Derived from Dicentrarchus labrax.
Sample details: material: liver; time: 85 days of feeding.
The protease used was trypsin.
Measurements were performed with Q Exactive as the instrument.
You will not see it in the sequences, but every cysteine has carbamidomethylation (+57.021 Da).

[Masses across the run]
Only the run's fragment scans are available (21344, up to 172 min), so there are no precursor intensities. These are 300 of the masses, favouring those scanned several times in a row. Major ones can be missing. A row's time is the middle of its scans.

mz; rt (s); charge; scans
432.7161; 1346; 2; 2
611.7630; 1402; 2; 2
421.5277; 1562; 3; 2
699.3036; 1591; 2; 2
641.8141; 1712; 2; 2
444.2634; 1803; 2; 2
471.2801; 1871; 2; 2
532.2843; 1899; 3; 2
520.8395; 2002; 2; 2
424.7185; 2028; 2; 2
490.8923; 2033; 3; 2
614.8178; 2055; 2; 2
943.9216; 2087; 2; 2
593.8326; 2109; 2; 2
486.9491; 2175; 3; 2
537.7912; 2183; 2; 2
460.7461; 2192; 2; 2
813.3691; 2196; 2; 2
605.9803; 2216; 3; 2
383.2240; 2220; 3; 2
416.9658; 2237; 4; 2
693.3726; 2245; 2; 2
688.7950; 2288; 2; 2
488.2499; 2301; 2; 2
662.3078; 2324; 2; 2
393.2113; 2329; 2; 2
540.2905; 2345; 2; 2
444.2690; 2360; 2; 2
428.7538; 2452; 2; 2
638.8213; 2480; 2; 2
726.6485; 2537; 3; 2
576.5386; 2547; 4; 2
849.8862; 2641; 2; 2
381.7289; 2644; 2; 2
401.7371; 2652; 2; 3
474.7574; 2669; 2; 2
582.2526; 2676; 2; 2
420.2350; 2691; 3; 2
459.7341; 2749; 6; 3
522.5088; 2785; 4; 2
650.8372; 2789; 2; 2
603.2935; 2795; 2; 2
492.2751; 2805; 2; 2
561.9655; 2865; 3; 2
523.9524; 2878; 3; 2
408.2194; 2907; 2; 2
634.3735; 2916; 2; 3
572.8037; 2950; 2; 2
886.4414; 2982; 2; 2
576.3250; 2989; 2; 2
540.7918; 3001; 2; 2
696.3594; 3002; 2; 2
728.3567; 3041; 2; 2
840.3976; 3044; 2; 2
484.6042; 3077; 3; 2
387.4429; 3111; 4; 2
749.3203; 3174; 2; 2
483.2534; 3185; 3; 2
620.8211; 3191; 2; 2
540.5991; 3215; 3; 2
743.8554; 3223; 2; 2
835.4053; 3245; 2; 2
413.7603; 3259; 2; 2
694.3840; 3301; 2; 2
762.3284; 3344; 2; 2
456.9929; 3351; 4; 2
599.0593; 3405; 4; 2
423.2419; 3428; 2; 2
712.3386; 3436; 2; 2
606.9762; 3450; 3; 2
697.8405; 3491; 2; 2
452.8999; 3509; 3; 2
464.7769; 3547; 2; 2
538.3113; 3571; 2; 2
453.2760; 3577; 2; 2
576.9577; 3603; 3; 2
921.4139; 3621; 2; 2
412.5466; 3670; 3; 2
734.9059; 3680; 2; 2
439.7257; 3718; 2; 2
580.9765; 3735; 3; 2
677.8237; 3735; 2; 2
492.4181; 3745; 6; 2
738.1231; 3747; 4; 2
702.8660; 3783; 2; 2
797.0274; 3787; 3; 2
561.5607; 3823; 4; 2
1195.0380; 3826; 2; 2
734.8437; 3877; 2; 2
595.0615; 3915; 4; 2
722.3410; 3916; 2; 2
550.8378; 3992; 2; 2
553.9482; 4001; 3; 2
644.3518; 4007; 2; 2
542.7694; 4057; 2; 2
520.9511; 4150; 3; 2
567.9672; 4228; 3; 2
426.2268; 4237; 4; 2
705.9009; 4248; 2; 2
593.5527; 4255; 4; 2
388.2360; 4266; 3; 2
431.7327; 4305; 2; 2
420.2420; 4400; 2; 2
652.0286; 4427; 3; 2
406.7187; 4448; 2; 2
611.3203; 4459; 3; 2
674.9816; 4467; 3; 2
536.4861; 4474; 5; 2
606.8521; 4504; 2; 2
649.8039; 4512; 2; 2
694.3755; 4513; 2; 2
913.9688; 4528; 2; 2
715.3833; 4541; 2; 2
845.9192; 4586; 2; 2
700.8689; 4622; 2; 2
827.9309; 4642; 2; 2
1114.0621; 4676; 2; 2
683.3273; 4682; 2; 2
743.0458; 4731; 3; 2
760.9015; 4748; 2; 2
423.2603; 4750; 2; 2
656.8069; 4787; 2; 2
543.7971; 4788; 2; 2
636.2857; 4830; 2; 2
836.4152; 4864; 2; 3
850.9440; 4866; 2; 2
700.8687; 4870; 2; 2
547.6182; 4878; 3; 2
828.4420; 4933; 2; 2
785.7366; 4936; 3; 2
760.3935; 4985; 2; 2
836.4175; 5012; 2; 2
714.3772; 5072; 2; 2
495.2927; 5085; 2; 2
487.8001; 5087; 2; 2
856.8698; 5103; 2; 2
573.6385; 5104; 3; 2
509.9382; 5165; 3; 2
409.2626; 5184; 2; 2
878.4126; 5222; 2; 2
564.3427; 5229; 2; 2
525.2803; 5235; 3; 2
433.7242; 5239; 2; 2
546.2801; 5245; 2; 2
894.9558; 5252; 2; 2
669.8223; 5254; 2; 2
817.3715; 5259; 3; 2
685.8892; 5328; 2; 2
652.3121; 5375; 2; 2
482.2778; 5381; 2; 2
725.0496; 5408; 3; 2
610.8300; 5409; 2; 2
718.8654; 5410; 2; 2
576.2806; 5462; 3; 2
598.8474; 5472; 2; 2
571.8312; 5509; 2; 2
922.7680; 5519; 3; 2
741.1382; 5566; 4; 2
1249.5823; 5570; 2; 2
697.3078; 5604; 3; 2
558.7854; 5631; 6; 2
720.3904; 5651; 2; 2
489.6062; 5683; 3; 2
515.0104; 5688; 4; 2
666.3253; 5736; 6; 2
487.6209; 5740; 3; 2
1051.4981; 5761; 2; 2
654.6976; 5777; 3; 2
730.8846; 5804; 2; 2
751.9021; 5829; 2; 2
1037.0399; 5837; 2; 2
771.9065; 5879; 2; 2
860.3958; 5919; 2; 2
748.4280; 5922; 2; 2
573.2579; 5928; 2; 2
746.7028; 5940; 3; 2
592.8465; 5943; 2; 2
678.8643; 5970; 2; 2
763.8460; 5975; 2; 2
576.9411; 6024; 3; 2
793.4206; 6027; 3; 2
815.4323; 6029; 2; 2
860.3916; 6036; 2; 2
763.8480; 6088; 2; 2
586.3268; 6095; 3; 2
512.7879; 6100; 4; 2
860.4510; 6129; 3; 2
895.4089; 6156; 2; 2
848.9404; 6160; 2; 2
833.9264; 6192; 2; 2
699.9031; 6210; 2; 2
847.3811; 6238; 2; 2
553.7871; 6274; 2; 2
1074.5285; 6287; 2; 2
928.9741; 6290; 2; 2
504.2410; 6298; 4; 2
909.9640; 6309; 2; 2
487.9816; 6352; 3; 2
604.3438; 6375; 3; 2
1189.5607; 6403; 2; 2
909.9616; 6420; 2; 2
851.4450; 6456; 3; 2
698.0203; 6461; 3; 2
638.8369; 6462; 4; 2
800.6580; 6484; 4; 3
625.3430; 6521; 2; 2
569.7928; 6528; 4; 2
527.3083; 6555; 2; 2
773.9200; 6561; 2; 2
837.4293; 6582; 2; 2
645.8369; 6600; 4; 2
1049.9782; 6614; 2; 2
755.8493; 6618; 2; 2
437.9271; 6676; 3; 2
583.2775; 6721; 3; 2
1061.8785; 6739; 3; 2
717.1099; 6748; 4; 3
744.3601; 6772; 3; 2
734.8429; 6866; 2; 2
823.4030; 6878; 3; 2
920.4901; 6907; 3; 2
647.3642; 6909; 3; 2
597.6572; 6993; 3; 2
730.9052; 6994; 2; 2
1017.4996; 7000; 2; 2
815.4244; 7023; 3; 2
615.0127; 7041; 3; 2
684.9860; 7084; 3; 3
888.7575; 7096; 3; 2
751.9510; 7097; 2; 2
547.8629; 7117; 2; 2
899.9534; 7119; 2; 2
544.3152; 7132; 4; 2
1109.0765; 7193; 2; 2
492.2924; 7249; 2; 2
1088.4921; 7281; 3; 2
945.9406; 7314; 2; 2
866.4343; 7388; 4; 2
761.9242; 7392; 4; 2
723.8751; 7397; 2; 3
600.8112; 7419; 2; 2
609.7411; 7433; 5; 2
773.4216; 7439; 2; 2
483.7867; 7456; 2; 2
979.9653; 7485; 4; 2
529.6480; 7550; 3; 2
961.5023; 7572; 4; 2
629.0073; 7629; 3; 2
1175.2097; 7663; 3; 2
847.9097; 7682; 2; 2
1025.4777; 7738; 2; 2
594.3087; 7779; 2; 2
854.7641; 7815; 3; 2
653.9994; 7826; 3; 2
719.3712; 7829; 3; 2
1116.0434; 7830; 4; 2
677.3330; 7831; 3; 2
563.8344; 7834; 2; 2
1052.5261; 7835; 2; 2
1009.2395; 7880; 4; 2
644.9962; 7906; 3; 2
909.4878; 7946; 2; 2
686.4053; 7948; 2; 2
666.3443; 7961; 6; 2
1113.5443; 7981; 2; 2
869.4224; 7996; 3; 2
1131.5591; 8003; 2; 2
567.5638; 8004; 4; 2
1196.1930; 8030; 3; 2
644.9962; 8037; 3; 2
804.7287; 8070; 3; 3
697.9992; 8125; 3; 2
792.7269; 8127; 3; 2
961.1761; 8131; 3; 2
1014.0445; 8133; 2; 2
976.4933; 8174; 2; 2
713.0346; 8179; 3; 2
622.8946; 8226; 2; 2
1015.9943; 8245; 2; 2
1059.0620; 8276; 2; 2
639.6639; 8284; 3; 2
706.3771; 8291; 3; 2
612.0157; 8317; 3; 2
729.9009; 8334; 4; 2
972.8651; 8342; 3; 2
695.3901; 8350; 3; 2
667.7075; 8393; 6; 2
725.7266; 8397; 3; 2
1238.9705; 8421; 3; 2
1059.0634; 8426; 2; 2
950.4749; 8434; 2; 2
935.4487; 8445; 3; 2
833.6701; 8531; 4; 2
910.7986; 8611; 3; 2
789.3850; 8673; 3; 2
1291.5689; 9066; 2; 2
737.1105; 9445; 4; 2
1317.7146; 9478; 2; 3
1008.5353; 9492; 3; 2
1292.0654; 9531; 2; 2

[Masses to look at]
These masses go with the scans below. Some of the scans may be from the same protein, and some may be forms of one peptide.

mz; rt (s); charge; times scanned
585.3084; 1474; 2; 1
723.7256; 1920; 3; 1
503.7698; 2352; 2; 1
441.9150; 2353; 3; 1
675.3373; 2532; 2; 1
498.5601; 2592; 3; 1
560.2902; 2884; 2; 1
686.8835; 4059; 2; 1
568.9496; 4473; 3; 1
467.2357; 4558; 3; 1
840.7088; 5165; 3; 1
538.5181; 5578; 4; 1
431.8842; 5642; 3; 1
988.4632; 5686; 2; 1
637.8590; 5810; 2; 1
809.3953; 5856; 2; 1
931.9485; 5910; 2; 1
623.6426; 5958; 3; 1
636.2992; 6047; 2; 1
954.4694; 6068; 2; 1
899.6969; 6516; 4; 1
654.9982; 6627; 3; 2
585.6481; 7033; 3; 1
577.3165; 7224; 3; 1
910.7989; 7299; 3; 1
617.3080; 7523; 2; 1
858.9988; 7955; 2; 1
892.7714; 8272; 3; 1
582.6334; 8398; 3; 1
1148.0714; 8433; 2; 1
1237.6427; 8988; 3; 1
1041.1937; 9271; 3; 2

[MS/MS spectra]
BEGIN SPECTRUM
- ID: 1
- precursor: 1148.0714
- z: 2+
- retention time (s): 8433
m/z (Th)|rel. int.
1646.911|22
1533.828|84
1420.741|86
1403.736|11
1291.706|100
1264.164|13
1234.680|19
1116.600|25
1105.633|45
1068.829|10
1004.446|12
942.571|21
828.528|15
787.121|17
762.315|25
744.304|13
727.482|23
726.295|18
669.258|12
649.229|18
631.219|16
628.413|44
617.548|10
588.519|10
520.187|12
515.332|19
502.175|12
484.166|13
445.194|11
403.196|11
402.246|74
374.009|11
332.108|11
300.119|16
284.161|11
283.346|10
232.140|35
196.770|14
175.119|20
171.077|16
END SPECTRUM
Peaks accounted for:
mz,ion
175.119,y1
232.140,y2
402.246,y4
515.332,y5
628.413,y6
727.482,y7
828.528,y8
942.571,y9
1105.633,y10
1234.680,y11
1291.706,y12
1420.741,y13
1533.828,y14
1646.911,y15
520.187,b5
649.229,b6
762.315,b7
1004.446,b9
171.077,b2-H2O
300.119,b3-H2O
502.175,b5-H2O
631.219,b6-H2O
744.304,b7-H2O
332.108,int(ESD)
445.194,int(SDEI)
Proposed peptide: STESDEIIEGEYNTVLIAVGR
Match confidence: 0.99
From: thioredoxin-disulfide reductase (NADPH) (A0A8C4EY79)

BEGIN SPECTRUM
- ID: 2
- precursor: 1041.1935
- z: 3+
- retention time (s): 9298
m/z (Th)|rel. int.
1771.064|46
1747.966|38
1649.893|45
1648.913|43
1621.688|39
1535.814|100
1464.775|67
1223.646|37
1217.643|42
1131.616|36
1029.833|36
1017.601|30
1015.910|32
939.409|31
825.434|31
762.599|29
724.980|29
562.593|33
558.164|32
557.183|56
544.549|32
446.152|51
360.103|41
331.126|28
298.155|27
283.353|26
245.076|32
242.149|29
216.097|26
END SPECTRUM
Peaks accounted for:
mz,ion
1223.646,y10
1464.775,y13
1535.814,y14
1648.913,y15
1747.966,y16
1131.616,y22 2+
1217.643,y24 2+
216.097,b2
331.126,b3
446.152,b4
557.183,b5-H2O
558.164,b5-NH3
242.149,int(QL)
245.076,int(DE)
360.103,int(DDE)
Proposed peptide: SQDDEIGDGTTGVVVLAGALLEHAEQLLDR
Match confidence: 0.90
From: T-complex protein 1 subunit epsilon (A0A8C4HYI5)

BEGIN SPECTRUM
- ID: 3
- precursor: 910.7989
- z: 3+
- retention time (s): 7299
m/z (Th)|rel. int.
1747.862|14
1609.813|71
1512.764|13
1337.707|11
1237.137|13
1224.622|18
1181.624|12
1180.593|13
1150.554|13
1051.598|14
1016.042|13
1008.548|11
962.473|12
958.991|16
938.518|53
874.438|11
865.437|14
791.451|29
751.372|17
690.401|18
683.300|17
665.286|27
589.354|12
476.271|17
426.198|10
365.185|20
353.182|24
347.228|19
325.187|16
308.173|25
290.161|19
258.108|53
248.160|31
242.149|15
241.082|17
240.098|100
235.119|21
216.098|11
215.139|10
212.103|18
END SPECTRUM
Peaks accounted for:
mz,ion
248.160,y2
347.228,y3
476.271,y4
589.354,y5
690.401,y6
791.451,y7
938.518,y8
1051.598,y9
1512.764,y13
1609.813,y14
958.991,y17 2+
1180.593,y21 2+
1237.137,y22 2+
258.108,b2
240.098,b2-H2O
241.082,b2-NH3
353.182,b3-H2O
683.300,b6-H2O
215.139,int(TI)
216.098,int(NT)
235.119,int(HP)
242.149,int(QL)
308.173,int(GIH)
Proposed peptide: EQLDNTIGIHPTCAEIFTTLEVTK
Match confidence: 0.90
From: thioredoxin-disulfide reductase (NADPH) (A0A8C4EY79)

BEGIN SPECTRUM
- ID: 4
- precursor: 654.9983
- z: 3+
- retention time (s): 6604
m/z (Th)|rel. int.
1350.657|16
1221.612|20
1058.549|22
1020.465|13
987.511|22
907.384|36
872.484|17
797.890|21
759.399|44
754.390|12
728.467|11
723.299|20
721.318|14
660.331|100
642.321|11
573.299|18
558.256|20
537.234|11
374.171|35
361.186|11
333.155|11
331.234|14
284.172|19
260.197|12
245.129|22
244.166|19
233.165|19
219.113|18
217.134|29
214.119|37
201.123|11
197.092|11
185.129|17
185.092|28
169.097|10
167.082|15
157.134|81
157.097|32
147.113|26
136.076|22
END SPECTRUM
Peaks accounted for:
mz,ion
147.113,y1
284.172,y2
573.299,y5
660.331,y6
759.399,y7
872.484,y8
987.511,y9
1058.549,y10
1221.612,y11
1350.657,y12
797.890,y14 2+
185.129,b2
642.321,y6-H2O
157.134,a2
157.097,int(PS-CO)
167.082,int(PS-H2O)
185.092,int(PS)
217.134,int(PF-CO)
245.129,int(PF)
374.171,int(PFE)
537.234,int(PFEY)
558.256,int(PSPFE)
721.318,int(PSPFEY)
723.299,int(PFEYAD)
136.076,imm Y
Proposed peptide: AIPSPFEYADLVSSTTHK
Match confidence: 0.99
From: Serine hydroxymethyltransferase (SHMT2, E6ZF77)

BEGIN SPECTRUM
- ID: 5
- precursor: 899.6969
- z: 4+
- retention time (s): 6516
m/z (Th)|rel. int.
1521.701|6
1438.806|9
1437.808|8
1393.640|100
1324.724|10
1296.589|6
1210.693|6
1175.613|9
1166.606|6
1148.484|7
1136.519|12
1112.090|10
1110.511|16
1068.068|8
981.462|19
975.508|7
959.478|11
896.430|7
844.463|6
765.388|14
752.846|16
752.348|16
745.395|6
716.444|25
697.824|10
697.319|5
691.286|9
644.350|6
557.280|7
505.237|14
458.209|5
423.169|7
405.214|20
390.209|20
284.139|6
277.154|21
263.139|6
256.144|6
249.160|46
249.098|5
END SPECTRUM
Peaks accounted for:
mz,ion
716.444,y6
1324.724,y11
1437.808,y12
263.139,b2
423.169,b3
691.286,b6
1148.484,b10
1136.519,b21 2+
1166.606,y21-NH3 2+
1438.806,y12 isotope
Proposed peptide: VYCGPNPSCLVQSSSLSNAHIDYTTKPAIIFR
Match confidence: 0.60
Also possible: none of these - 0.40
From: Host cell factor 1 (HCFC1A, E6ZFQ6), if the peptide is right

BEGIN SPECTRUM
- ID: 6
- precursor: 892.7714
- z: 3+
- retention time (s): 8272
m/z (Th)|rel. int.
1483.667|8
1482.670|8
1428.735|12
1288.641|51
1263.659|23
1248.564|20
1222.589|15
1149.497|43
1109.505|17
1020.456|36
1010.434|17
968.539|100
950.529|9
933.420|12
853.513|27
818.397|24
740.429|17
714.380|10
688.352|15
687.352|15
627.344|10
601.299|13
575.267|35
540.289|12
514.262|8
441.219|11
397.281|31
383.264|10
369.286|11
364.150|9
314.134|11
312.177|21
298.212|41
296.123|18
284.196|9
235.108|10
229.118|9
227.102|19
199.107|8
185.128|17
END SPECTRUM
Peaks accounted for:
mz,ion
312.177,y2
441.219,y3
540.289,y4
687.352,y5
818.397,y6
933.420,y7
1020.456,y8
1149.497,y9
1248.564,y10
1482.670,y12
514.262,b4
627.344,b5
740.429,b6
853.513,b7
968.539,b8
1428.735,b12
950.529,b8-H2O
1263.659,b11-H2O
199.107,int(PE-CO)
227.102,int(PE)
229.118,int(VE)
235.108,int(SF)
296.123,int(PES-H2O)
314.134,int(PES)
364.150,int(ESF)
1483.667,y12 isotope
Proposed peptide: ERVELLLDPESFVESDMFVEHR
Match confidence: 0.99
From: Propionyl-CoA carboxylase beta chain, mitochondrial (pccb, A0A8C4H9D3)

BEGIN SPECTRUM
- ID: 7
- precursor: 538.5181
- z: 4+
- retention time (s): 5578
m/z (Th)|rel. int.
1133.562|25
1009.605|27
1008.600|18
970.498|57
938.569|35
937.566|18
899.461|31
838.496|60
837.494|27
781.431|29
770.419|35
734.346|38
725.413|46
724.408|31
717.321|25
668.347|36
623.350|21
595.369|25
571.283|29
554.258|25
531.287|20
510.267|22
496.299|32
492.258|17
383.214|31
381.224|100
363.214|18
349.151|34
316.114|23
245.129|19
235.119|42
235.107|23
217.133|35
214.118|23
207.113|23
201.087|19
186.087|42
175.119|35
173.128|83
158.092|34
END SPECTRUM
Peaks accounted for:
mz,ion
381.224,y3
510.267,y4
623.350,y5
770.419,y6
899.461,y7
970.498,y8
1133.562,y9
571.283,b5
734.346,b6
363.214,y3-H2O
492.258,y4-H2O
554.258,b5-NH3
717.321,b6-NH3
349.151,int(NAY)
Proposed peptide: DKNVNYVNAYAEFIEPHK
Match confidence: 0.99
From: thioredoxin-disulfide reductase (NADPH) (A0A8C4EY79)
Another precursor seems to contribute: GAGTDEAAVIEVLAHR [z=3] - y1 175.119, b3 186.087, y3 383.214, y4 496.299, y5 595.369, y6 724.408, y7 837.494

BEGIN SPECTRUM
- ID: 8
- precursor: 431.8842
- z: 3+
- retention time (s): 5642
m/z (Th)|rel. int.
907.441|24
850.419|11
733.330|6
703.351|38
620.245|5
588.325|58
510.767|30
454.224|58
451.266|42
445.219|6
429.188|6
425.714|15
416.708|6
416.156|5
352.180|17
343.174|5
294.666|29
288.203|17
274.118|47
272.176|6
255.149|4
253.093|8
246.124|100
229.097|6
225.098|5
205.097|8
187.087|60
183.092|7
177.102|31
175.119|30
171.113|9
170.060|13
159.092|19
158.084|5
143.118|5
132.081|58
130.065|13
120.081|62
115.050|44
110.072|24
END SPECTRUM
Peaks accounted for:
mz,ion
175.119,y1
288.203,y2
451.266,y3
588.325,y4
294.666,y4 2+
703.351,y5
352.180,y5 2+
850.419,y6
425.714,y6 2+
907.441,y7
454.224,y7 2+
510.767,y8 2+
274.118,b2
343.174,y5-H2O 2+
416.708,y6-H2O 2+
445.219,y7-H2O 2+
246.124,a2
143.118,int(LG-CO)
171.113,int(LG)
177.102,int(GF-CO)
205.097,int(GF)
225.098,int(DH-CO)
253.093,int(DH)
416.156,int(DHY)
110.072,imm H
120.081,imm F
159.092,imm W
Proposed peptide: SWLGFDHYIR
Match confidence: 0.99
From: Tumor necrosis factor ligand superfamily member 10 (A0A8C4H9Z6)

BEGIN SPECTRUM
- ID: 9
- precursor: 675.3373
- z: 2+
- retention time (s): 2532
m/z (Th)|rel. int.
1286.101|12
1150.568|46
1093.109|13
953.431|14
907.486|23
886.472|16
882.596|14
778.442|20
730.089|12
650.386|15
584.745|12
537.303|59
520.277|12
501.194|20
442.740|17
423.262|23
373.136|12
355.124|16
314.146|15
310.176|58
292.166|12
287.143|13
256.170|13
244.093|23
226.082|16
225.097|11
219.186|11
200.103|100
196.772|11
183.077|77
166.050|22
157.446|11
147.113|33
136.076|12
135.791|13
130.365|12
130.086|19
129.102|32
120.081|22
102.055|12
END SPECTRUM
Peaks accounted for:
mz,ion
147.113,y1
310.176,y2
423.262,y3
537.303,y4
650.386,y5
778.442,y6
907.486,y7
1150.568,y9
200.103,b2
314.146,b3
129.102,y1-H2O
130.086,y1-NH3
292.166,y2-H2O
520.277,y4-NH3
183.077,b2-NH3
226.082,int(NE-H2O)
244.093,int(NE)
355.124,int(NEE-H2O)
373.136,int(NEE)
501.194,int(QNEE)
102.055,imm E
136.076,imm Y
Proposed peptide: AQNEEQINIYK
Match confidence: 0.99
From: Lamin B1 (lmnb1, A0A8P4JWV4)

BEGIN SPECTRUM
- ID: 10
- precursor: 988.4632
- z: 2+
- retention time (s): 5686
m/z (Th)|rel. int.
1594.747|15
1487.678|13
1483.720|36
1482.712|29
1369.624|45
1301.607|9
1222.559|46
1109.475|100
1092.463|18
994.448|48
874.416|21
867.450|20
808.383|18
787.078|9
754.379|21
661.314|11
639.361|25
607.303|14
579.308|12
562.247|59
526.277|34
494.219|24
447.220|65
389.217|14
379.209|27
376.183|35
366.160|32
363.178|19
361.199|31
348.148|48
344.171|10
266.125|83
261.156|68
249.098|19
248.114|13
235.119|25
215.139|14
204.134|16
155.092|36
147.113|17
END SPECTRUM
Peaks accounted for: no ion series assigned
Proposed peptide: none found

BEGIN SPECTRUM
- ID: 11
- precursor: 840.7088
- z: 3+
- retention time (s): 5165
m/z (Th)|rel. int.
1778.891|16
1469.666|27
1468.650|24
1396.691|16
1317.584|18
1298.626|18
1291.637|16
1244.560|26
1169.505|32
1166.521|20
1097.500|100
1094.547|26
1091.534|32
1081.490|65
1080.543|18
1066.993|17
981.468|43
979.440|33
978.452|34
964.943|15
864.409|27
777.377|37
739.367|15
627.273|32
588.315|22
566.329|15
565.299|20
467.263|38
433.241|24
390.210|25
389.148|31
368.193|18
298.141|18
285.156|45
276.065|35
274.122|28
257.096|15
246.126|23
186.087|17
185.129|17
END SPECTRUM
Peaks accounted for:
mz,ion
433.241,y4
1081.490,y9
1244.560,y10
1468.650,y12
274.122,b2
389.148,b3
246.126,a2
Proposed peptide: LCDFGSATTVSHYPDYSWSAQK
Match confidence: 0.90
From: Cyclin-G-associated kinase (gak, A0A8P4G3Q3)

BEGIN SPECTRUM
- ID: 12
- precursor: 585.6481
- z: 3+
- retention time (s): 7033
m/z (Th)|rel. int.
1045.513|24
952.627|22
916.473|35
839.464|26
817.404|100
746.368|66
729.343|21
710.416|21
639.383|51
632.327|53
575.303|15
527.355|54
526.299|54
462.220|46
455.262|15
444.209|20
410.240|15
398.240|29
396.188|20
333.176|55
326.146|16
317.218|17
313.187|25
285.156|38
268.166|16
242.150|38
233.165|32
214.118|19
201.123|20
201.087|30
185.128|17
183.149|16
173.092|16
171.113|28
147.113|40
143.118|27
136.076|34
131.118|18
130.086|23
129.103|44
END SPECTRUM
Peaks accounted for:
mz,ion
147.113,y1
333.176,y3
462.220,y4
575.303,y5
632.327,y6
746.368,y7
817.404,y8
916.473,y9
1045.513,y10
242.150,b2
313.187,b3
455.262,b5
526.299,b6
639.383,b7
710.416,b8
839.464,b9
129.103,y1-H2O
130.086,y1-NH3
444.209,y4-H2O
729.343,y7-NH3
143.118,int(VA-CO)
171.113,int(VA)
173.092,int(AE-CO)
185.128,int(AL)
201.087,int(AE)
214.118,int(AAA)
285.156,int(VAN)
Proposed peptide: LQAAAALAEVANGIEGEK
Match confidence: 0.99
From: Host cell factor 1 (HCFC1A, E6ZFQ6)

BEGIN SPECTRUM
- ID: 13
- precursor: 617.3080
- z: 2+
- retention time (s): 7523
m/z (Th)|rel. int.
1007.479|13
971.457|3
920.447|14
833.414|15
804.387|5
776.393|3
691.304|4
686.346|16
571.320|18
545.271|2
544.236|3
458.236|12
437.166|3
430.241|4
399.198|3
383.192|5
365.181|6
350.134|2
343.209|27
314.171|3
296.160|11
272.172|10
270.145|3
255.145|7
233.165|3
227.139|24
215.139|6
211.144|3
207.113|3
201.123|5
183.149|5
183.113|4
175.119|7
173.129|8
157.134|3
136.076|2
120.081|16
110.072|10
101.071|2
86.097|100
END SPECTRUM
Peaks accounted for:
mz,ion
175.119,y1
272.172,y2
343.209,y3
458.236,y4
571.320,y5
686.346,y6
833.414,y7
920.447,y8
1007.479,y9
227.139,b2
314.171,b3
255.145,y2-NH3
296.160,b3-H2O
383.192,b4-H2O
173.129,int(LS-CO)
183.113,int(LS-H2O)
201.123,int(LS)
350.134,int(SFD)
437.166,int(SSFD)
86.097,imm L/I
120.081,imm F
Proposed peptide: (ac)-ALSSFDIDAPR
Match confidence: 0.99
From: Sidoreflexin (sfxn2, A0A8C4INY6)

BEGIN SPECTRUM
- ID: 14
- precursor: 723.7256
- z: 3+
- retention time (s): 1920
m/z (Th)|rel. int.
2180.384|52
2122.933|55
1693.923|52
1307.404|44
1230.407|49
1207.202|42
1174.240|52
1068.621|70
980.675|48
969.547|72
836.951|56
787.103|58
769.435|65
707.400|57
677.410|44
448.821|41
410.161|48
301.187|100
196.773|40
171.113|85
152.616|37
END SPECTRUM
Peaks accounted for:
mz,ion
301.187,y3
769.435,y7
969.547,y9
1068.621,y10
171.113,b2
Proposed peptide: VAAQQSATGTSVVTVRPSQPGK
Match confidence: 0.60
Also possible: none of these - 0.40
From: Host cell factor 1 (HCFC1A, E6ZFQ6), if the peptide is right

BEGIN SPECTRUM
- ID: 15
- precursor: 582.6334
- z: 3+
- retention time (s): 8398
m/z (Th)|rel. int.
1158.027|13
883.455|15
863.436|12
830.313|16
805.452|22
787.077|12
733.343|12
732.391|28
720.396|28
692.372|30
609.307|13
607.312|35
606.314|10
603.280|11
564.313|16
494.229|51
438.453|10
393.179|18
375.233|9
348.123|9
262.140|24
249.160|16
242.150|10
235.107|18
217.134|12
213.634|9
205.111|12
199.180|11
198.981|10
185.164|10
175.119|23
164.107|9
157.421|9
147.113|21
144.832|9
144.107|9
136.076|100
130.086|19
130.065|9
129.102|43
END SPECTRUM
Peaks accounted for:
mz,ion
147.113,y1
262.140,y2
393.179,y3
494.229,y4
607.312,y5
720.396,y6
883.455,y7
732.391,b6
863.436,b7
129.102,y1-H2O
130.086,y1-NH3
348.123,int(TMD)
136.076,imm Y
Proposed peptide: LFKDDIMYLLTMDK
Match confidence: 0.99
From: SUMO-activating enzyme subunit 2 (uba2, A0A8C4DKP7)

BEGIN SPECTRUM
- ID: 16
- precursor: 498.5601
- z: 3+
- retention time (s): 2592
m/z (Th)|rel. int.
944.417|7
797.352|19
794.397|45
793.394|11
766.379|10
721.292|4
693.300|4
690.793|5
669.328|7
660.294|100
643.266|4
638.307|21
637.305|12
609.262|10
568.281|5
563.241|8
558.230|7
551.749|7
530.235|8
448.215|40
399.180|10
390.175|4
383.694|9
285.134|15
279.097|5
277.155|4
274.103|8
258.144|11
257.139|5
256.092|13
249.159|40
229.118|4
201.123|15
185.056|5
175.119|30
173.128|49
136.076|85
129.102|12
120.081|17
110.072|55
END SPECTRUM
Peaks accounted for:
mz,ion
175.119,y1
448.215,y4
563.241,y5
660.294,y6
797.352,y7
399.180,y7 2+
944.417,y8
551.749,y10 2+
609.262,y11 2+
690.793,y12 2+
277.155,b2
643.266,y6-NH3
390.175,y7-H2O 2+
249.159,a2
256.092,int(DSA-H2O)
257.139,int(FH-CO)
274.103,int(DSA)
279.097,int(YD)
285.134,int(FH)
110.072,imm H
120.081,imm F
136.076,imm Y
Proposed peptide: LYDSAFHPDTGDR
Match confidence: 0.99
From: Sidoreflexin (sfxn2, A0A8C4INY6)

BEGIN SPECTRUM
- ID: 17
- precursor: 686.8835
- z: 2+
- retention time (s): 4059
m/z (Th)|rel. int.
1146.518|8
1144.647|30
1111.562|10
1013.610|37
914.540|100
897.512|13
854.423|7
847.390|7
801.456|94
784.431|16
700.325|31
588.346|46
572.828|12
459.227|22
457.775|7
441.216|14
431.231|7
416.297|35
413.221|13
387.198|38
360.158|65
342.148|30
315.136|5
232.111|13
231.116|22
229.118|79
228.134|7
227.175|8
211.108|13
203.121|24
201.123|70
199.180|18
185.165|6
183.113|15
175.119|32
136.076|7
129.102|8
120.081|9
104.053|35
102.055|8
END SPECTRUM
Peaks accounted for:
mz,ion
175.119,y1
416.297,y3
588.346,y5
801.456,y7
914.540,y8
457.775,y8 2+
1013.610,y9
1144.647,y10
572.828,y10 2+
229.118,b2
360.158,b3
459.227,b4
784.431,y7-NH3
897.512,y8-NH3
211.108,b2-H2O
342.148,b3-H2O
441.216,b4-H2O
102.055,a1
201.123,a2
431.231,a4
203.121,int(VM-CO)
228.134,int(IN)
231.116,int(VM)
104.053,imm M
Proposed peptide: EVMVINVGDKLR
Match confidence: 0.99
From: ATP synthase subunit gamma (atp5f1c, A0A8C4IM61)
Another precursor seems to contribute: LINANFPTDPDR [z=2] - b2 227.175, y3 387.198, y6 700.325, y7 847.390, y10 1146.518

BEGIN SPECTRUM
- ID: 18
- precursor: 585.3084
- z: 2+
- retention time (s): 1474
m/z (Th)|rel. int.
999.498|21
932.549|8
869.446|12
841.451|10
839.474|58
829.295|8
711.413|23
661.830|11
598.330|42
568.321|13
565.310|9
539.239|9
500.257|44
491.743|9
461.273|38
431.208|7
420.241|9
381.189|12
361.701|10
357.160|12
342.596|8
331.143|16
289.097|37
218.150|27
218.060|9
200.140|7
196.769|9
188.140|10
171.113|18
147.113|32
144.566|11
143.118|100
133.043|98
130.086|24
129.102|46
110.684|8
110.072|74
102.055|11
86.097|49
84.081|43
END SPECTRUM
Peaks accounted for:
mz,ion
147.113,y1
218.150,y2
461.273,y5
598.330,y6
711.413,y7
839.474,y9
420.241,y9 2+
999.498,y10
500.257,y10 2+
171.113,b2
331.143,b3
129.102,y1-H2O
130.086,y1-NH3
200.140,y2-H2O
491.743,y10-NH3 2+
143.118,a2
218.060,int(CG)
289.097,int(CGA)
381.189,int(HSGV)
84.081,imm K-NH3
86.097,imm L/I
110.072,imm H
133.043,imm C(cam)
Proposed peptide: GLCGAIHSGVAK
Match confidence: 0.99
From: ATP synthase subunit gamma (atp5f1c, A0A8C4IM61)

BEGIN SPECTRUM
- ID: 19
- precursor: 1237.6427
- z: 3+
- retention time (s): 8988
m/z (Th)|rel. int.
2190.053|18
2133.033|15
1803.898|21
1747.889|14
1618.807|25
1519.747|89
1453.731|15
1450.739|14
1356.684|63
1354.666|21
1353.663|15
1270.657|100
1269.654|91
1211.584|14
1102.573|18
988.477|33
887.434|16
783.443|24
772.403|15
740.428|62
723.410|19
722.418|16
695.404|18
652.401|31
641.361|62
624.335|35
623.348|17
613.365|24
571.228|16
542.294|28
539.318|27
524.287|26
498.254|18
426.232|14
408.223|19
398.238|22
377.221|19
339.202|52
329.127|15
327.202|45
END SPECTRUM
Peaks accounted for:
mz,ion
377.221,y3
524.287,y4
772.403,y6
887.434,y7
988.477,y8
1269.654,y11
1356.684,y12
1519.747,y13
1618.807,y14
1803.898,y17
327.202,b3
398.238,b4
542.294,b6
641.361,b7
740.428,b8
623.348,b7-H2O
624.335,b7-NH3
722.418,b8-H2O
723.410,b8-NH3
613.365,a7
329.127,int(PCA)
339.202,int(PQI)
426.232,int(PQIS)
498.254,int(PALTD)
539.318,int(PQISL)
652.401,int(PQISLI)
1270.657,y11 isotope
Proposed peptide: NVLASGVVPQISLIMGPCAGGAVYSPALTDFTFMVK
Match confidence: 0.90
From: Propionyl-CoA carboxylase beta chain, mitochondrial (pccb, A0A8C4H9D3)

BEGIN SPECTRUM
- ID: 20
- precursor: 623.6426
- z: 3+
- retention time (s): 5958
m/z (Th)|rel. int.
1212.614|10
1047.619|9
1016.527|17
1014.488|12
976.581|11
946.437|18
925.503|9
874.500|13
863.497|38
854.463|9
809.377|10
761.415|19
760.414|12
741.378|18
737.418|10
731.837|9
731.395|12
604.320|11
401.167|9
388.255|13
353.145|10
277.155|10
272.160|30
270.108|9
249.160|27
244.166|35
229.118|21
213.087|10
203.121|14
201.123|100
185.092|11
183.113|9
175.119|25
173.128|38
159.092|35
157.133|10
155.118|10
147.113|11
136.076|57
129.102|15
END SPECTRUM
Peaks accounted for:
mz,ion
175.119,y1
809.377,y6
946.437,y7
277.155,b2
731.837,y11-NH3 2+
249.160,a2
136.076,imm Y
Proposed peptide: YLIQEYLHNYEVER
Match confidence: 0.90
From: Anoctamin (ano5b, A0A8C4HVZ7)

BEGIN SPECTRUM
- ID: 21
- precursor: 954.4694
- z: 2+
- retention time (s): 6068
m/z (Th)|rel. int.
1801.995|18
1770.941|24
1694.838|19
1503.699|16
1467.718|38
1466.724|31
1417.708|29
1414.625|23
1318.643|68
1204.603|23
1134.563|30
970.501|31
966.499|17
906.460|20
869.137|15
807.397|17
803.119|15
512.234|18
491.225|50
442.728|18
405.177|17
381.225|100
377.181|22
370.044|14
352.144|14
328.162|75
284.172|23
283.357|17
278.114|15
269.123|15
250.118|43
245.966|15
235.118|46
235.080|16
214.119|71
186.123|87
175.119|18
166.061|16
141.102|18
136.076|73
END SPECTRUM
Relative to scan 7, this peptide measures about 243.12 Da lighter. Recurring here: that scan's y3 and y8. Moved by the same mass: that scan's b5 to 328.162 (b3 here), b6 to 491.225 (b4 here).
Peaks accounted for:
mz,ion
284.172,y2
381.225,y3
970.501,y8
1204.603,y10
1318.643,y11
1417.708,y12
214.119,b2
328.162,b3
491.225,b4
186.123,a2
235.118,int(PH)
250.118,int(NY-CO)
278.114,int(NY)
377.181,int(VNY)
136.076,imm Y
Proposed peptide: NVNYVNAYAEFIEPHK
Match confidence: 0.99
From: thioredoxin-disulfide reductase (NADPH) (A0A8C4EY79)

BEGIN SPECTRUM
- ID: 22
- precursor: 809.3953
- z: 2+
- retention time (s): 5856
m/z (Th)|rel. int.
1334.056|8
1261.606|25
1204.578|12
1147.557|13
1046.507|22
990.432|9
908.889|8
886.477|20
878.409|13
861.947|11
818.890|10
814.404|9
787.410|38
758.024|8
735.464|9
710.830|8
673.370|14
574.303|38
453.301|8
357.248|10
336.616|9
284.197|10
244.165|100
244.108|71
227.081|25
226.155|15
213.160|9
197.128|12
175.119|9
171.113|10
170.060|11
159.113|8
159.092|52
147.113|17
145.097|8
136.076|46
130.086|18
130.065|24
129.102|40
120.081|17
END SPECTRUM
Peaks accounted for:
mz,ion
147.113,y1
244.165,y2
357.248,y3
574.303,y5
673.370,y6
787.410,y7
886.477,y8
1046.507,y9
1147.557,y10
1204.578,y11
1261.606,y12
244.108,b2
129.102,y1-H2O
130.086,y1-NH3
226.155,y2-H2O
171.113,int(GL)
159.092,imm W
Proposed peptide: WGLGGTCVNVGCIPK
Match confidence: 0.99
From: thioredoxin-disulfide reductase (NADPH) (A0A8C4EY79)

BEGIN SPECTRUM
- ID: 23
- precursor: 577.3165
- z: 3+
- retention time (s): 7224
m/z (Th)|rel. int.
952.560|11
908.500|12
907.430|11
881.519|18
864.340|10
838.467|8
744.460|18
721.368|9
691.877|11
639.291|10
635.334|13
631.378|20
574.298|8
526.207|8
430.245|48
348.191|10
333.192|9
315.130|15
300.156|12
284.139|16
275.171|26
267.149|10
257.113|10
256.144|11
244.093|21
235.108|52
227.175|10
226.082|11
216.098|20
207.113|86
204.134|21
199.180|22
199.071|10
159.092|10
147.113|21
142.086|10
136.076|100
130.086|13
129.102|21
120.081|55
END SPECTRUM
Peaks accounted for:
mz,ion
147.113,y1
204.134,y2
275.171,y3
631.378,y7
744.460,y8
881.519,y9
952.560,y10
635.334,y13 2+
691.877,y14 2+
235.108,b2
348.191,b3
129.102,y1-H2O
130.086,y1-NH3
207.113,a2
199.180,int(LL-CO)
227.175,int(LL)
300.156,int(LAD)
136.076,imm Y
Proposed peptide: AYLLADMAHISGLVAGK
Match confidence: 0.99
From: Serine hydroxymethyltransferase (SHMT2, E6ZF77)

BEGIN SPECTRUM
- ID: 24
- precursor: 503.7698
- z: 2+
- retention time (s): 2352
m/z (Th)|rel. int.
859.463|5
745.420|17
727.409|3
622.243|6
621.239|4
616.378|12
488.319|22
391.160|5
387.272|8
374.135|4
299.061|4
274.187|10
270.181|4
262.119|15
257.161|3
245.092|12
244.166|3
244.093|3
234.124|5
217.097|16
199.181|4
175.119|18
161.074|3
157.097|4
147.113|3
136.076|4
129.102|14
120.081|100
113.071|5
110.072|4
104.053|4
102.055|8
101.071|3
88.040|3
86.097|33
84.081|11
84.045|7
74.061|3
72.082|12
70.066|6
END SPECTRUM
Peaks accounted for:
mz,ion
175.119,y1
274.187,y2
387.272,y3
488.319,y4
616.378,y5
859.463,y7
391.160,b3
257.161,y2-NH3
727.409,y6-NH3
245.092,b2-H2O
374.135,b3-NH3
244.093,int(DQ)
72.082,imm V
74.061,imm T
84.045,imm Q-NH3
86.097,imm L/I
88.040,imm D
101.071,imm Q
120.081,imm F
Proposed peptide: FDQQTIVR
Match confidence: 0.99
From: Galectin (lgals3a, A0A8C4IQQ3)

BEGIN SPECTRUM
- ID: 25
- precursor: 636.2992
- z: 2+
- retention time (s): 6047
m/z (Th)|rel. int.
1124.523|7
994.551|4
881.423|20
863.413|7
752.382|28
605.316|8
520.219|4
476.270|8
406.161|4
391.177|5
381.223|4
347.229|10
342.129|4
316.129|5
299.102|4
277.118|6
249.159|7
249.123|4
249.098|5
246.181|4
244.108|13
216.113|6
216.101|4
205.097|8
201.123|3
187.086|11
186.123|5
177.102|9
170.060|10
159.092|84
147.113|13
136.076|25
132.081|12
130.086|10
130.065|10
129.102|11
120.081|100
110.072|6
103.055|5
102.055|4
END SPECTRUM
Peaks accounted for:
mz,ion
147.113,y1
246.181,y2
347.229,y3
476.270,y4
605.316,y5
752.382,y6
881.423,y7
1124.523,y9
205.097,b2
391.177,b3
520.219,b4
129.102,y1-H2O
130.086,y1-NH3
863.413,y7-H2O
187.086,b2-H2O
177.102,a2
201.123,int(TV)
216.113,int(GW-CO)
244.108,int(GW)
249.123,int(EF-CO)
277.118,int(EF)
316.129,int(WE)
406.161,int(EFE)
102.055,imm E
120.081,imm F
159.092,imm W
Proposed peptide: FGWEFEETVK
Match confidence: 0.99
From: thioredoxin-disulfide reductase (NADPH) (A0A8C4EY79)

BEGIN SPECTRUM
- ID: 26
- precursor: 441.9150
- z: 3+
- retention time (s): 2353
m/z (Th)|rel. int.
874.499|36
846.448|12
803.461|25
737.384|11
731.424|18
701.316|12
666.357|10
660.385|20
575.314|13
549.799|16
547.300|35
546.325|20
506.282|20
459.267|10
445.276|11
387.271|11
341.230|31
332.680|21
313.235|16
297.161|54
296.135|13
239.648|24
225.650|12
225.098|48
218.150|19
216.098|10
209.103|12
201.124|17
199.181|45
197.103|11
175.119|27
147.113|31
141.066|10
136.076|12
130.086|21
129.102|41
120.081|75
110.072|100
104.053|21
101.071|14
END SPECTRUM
Peaks accounted for:
mz,ion
175.119,y1
387.271,y3
547.300,y4
660.385,y5
731.424,y6
846.448,y7
341.230,b3
239.648,b4 2+
297.161,b5 2+
332.680,b6 2+
575.314,b10 2+
313.235,a3
110.072,imm H
Proposed peptide: RALHDALCVIR
Match confidence: 0.99
From: T-complex protein 1 subunit epsilon (A0A8C4HYI5)

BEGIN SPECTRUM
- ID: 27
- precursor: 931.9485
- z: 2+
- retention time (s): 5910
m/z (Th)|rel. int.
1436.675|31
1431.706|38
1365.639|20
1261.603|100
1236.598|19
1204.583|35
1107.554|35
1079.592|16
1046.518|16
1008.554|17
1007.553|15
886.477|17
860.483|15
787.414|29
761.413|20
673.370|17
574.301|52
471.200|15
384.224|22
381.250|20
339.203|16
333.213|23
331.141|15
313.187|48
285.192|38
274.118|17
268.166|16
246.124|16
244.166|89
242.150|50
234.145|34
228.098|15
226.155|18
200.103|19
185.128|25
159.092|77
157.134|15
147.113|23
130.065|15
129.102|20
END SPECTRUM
Relative to scan 22, the neutral mass is about 245.11 Da heavier. Shared peaks include scan 22's y2, y5, y6, y7, y8, y9, y11 and y12.
Peaks accounted for:
mz,ion
147.113,y1
244.166,y2
574.301,y5
673.370,y6
787.414,y7
886.477,y8
1046.518,y9
1204.583,y11
1261.603,y12
1431.706,y14
129.102,y1-H2O
226.155,y2-H2O
228.098,b3-H2O
471.200,b5-H2O
246.124,int(SW-CO)
274.118,int(SW)
313.187,int(VNV)
331.141,int(SWG)
159.092,imm W
Proposed peptide: GTSWGLGGTCVNVGCIPK
Match confidence: 0.99
From: thioredoxin-disulfide reductase (NADPH) (A0A8C4EY79)

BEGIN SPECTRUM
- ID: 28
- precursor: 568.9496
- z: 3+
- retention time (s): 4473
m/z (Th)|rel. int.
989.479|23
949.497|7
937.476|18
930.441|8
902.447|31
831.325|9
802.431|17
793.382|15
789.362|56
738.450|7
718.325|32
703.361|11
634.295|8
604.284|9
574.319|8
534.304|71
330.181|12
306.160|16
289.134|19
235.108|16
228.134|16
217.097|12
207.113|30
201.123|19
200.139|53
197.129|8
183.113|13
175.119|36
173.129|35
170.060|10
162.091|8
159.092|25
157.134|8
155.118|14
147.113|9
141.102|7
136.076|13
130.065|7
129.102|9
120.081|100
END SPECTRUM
Peaks accounted for:
mz,ion
175.119,y1
534.304,y4
793.382,y7
930.441,y8
228.134,b2
200.139,a2
120.081,imm F
136.076,imm Y
Proposed peptide: NLIAFTDHGSDPYVR
Match confidence: 0.90
From: Extended synaptotagmin-2 (LOC127353164, A0A8C4ILL3)
Another precursor seems to contribute: FSLANNWER [z=2] - b2 235.108, y4 604.284, y5 718.325, y6 789.362, y7 902.447, y8 989.479

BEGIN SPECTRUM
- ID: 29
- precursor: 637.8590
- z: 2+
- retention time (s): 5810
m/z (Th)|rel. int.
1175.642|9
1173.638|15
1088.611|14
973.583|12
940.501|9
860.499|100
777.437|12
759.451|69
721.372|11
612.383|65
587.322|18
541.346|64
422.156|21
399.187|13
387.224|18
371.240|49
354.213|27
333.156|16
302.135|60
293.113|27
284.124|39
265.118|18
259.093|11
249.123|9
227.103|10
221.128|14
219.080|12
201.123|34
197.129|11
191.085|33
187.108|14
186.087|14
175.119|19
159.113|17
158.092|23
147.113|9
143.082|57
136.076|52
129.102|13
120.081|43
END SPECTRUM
Peaks accounted for:
mz,ion
175.119,y1
371.240,y3
541.346,y5
612.383,y6
759.451,y7
860.499,y8
973.583,y9
1088.611,y10
1175.642,y11
187.108,b2
302.135,b3
158.092,y1-NH3
354.213,y3-NH3
284.124,b3-H2O
159.113,a2
197.129,int(PV)
221.128,int(TF-CO)
249.123,int(TF)
120.081,imm F
Proposed peptide: VSDITFAGIPVR
Match confidence: 0.99
From: Tumor necrosis factor ligand superfamily member 10 (A0A8C4H9Z6)

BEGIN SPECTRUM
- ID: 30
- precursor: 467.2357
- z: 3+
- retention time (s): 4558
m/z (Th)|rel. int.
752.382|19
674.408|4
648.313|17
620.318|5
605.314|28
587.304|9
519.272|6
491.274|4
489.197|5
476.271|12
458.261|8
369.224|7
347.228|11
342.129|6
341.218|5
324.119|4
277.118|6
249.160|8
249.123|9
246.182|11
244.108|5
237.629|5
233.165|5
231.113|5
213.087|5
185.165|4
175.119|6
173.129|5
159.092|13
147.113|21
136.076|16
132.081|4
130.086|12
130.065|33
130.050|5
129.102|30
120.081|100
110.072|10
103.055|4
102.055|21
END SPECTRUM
Compared with scan 25, the neutral mass is about 128.10 Da heavier. Recurring here: scan 25's y1, y2, y3, y4, y5 and y6. Moved by the same mass: that scan's b3 to 519.272 (b4 here), b4 to 648.313 (b5 here).
Peaks accounted for:
mz,ion
147.113,y1
246.182,y2
347.228,y3
476.271,y4
605.314,y5
752.382,y6
519.272,b4
648.313,b5
129.102,y1-H2O
130.086,y1-NH3
458.261,y4-H2O
587.304,y5-H2O
491.274,a4
620.318,a5
244.108,int(GW)
249.123,int(EF-CO)
277.118,int(EF)
102.055,imm E
120.081,imm F
159.092,imm W
Proposed peptide: KFGWEFEETVK
Match confidence: 0.99
From: thioredoxin-disulfide reductase (NADPH) (A0A8C4EY79)

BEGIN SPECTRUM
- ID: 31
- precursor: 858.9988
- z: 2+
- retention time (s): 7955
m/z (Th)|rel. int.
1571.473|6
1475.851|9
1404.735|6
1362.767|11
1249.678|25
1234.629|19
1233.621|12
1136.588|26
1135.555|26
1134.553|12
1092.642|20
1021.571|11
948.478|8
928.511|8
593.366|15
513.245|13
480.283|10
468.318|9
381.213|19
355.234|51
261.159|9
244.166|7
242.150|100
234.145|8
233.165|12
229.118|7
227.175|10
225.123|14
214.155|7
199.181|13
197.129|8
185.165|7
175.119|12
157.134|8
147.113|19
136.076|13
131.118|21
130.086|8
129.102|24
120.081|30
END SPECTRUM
Peaks accounted for:
mz,ion
147.113,y1
234.145,y2
381.213,y3
480.283,y4
593.366,y5
1021.571,y9
1136.588,y10
1249.678,y11
1362.767,y12
1475.851,y13
242.150,b2
355.234,b3
468.318,b4
129.102,y1-H2O
130.086,y1-NH3
225.123,b2-NH3
214.155,a2
199.181,int(LL-CO)
227.175,int(LL)
229.118,int(ID)
120.081,imm F
Proposed peptide: IQLLIDSNQVLVFSK
Match confidence: 0.99
From: thioredoxin-disulfide reductase (NADPH) (A0A8C4EY79)

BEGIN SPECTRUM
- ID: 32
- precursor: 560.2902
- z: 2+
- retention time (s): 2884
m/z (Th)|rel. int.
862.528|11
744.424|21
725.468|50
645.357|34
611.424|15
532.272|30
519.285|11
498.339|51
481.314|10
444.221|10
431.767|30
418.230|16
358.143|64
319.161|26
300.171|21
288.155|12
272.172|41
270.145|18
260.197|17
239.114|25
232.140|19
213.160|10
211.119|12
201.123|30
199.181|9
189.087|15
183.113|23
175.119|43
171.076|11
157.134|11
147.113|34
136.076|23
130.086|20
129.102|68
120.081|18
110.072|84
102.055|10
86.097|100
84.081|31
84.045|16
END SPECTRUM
Peaks accounted for:
mz,ion
147.113,y1
319.161,y3
418.230,y4
532.272,y5
645.357,y6
744.424,y7
129.102,y1-H2O
130.086,y1-NH3
358.143,b3-H2O
102.055,a1
201.123,a2
84.045,imm E-H2O
84.081,imm K-NH3
86.097,imm L/I
Proposed peptide: EVM(ox)VINVGDK
Match confidence: 0.99
From: ATP synthase subunit gamma (atp5f1c, A0A8C4IM61)

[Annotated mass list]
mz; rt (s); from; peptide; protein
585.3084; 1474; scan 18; GLCGAIHSGVAK; atp5f1c
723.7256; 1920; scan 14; VAAQQSATGTSVVTVRPSQPGK (uncertain); HCFC1A, if the peptide is right
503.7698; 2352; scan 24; FDQQTIVR; lgals3a
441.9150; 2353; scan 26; RALHDALCVIR; T-complex protein 1 subunit epsilon (A0A8C4HYI5)
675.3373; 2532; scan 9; AQNEEQINIYK; lmnb1
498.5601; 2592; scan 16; LYDSAFHPDTGDR; sfxn2
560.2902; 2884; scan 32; EVM(ox)VINVGDK; atp5f1c
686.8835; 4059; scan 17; EVMVINVGDKLR; atp5f1c
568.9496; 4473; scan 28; NLIAFTDHGSDPYVR; Extended synaptotagmin-2 (A0A8C4ILL3)
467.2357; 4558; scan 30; KFGWEFEETVK; thioredoxin-disulfide reductase (NADPH) (A0A8C4EY79)
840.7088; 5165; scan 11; LCDFGSATTVSHYPDYSWSAQK; gak
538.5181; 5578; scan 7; DKNVNYVNAYAEFIEPHK; thioredoxin-disulfide reductase (NADPH) (A0A8C4EY79)
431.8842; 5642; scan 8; SWLGFDHYIR; Tumor necrosis factor ligand superfamily member 10 (A0A8C4H9Z6)
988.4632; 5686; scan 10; unassigned; -
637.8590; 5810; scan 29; VSDITFAGIPVR; Tumor necrosis factor ligand superfamily member 10 (A0A8C4H9Z6)
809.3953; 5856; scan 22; WGLGGTCVNVGCIPK; thioredoxin-disulfide reductase (NADPH) (A0A8C4EY79)
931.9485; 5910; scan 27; GTSWGLGGTCVNVGCIPK; thioredoxin-disulfide reductase (NADPH) (A0A8C4EY79)
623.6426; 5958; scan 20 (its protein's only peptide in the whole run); YLIQEYLHNYEVER; ano5b (rests on one peptide)
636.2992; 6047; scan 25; FGWEFEETVK; thioredoxin-disulfide reductase (NADPH) (A0A8C4EY79)
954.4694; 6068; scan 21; NVNYVNAYAEFIEPHK; thioredoxin-disulfide reductase (NADPH) (A0A8C4EY79)
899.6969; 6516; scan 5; VYCGPNPSCLVQSSSLSNAHIDYTTKPAIIFR (uncertain); HCFC1A, if the peptide is right
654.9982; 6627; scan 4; AIPSPFEYADLVSSTTHK; SHMT2
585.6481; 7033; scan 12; LQAAAALAEVANGIEGEK; HCFC1A
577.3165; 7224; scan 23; AYLLADMAHISGLVAGK; SHMT2
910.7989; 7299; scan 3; EQLDNTIGIHPTCAEIFTTLEVTK; thioredoxin-disulfide reductase (NADPH) (A0A8C4EY79)
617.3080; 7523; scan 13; (ac)-ALSSFDIDAPR; sfxn2
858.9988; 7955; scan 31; IQLLIDSNQVLVFSK; thioredoxin-disulfide reductase (NADPH) (A0A8C4EY79)
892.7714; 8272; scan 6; ERVELLLDPESFVESDMFVEHR; pccb
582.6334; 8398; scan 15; LFKDDIMYLLTMDK; uba2
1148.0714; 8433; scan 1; STESDEIIEGEYNTVLIAVGR; thioredoxin-disulfide reductase (NADPH) (A0A8C4EY79)
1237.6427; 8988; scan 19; NVLASGVVPQISLIMGPCAGGAVYSPALTDFTFMVK; pccb
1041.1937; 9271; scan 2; SQDDEIGDGTTGVVVLAGALLEHAEQLLDR; T-complex protein 1 subunit epsilon (A0A8C4HYI5)

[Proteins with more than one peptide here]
- Scans 1, 3, 7, 21, 22, 25, 27, 30 and 31: 9 peptides of thioredoxin-disulfide reductase (NADPH) (A0A8C4EY79). These scans cover residues 17-31, 153-170, 188-198, 225-242, 376-396 and 566-589 of its 602 residues.
- Scans 2 and 26: 2 peptides of T-complex protein 1 subunit epsilon (A0A8C4HYI5). These scans cover residues 123-152 and 426-436 of its 567 residues.
- Scans 4 and 23: 2 peptides of Serine hydroxymethyltransferase (SHMT2, E6ZF77). These scans cover residues 256-290 of its 513 residues.
- Scans 6 and 19: 2 peptides of Propionyl-CoA carboxylase beta chain, mitochondrial (pccb, A0A8C4H9D3). These scans cover residues 89-110 and 204-239 of its 560 residues.
- Scans 8 and 29: 2 peptides of Tumor necrosis factor ligand superfamily member 10 (A0A8C4H9Z6). These scans cover residues 50-59 and 87-98 of its 738 residues.
- Scans 13 and 16: 2 peptides of Sidoreflexin (sfxn2, A0A8C4INY6). These scans cover residues 2-12 and 71-83 of its 320 residues.
- Scans 17, 18 and 32: 3 peptides of ATP synthase subunit gamma (atp5f1c, A0A8C4IM61). These scans cover residues 97-108 and 123-134 of its 294 residues.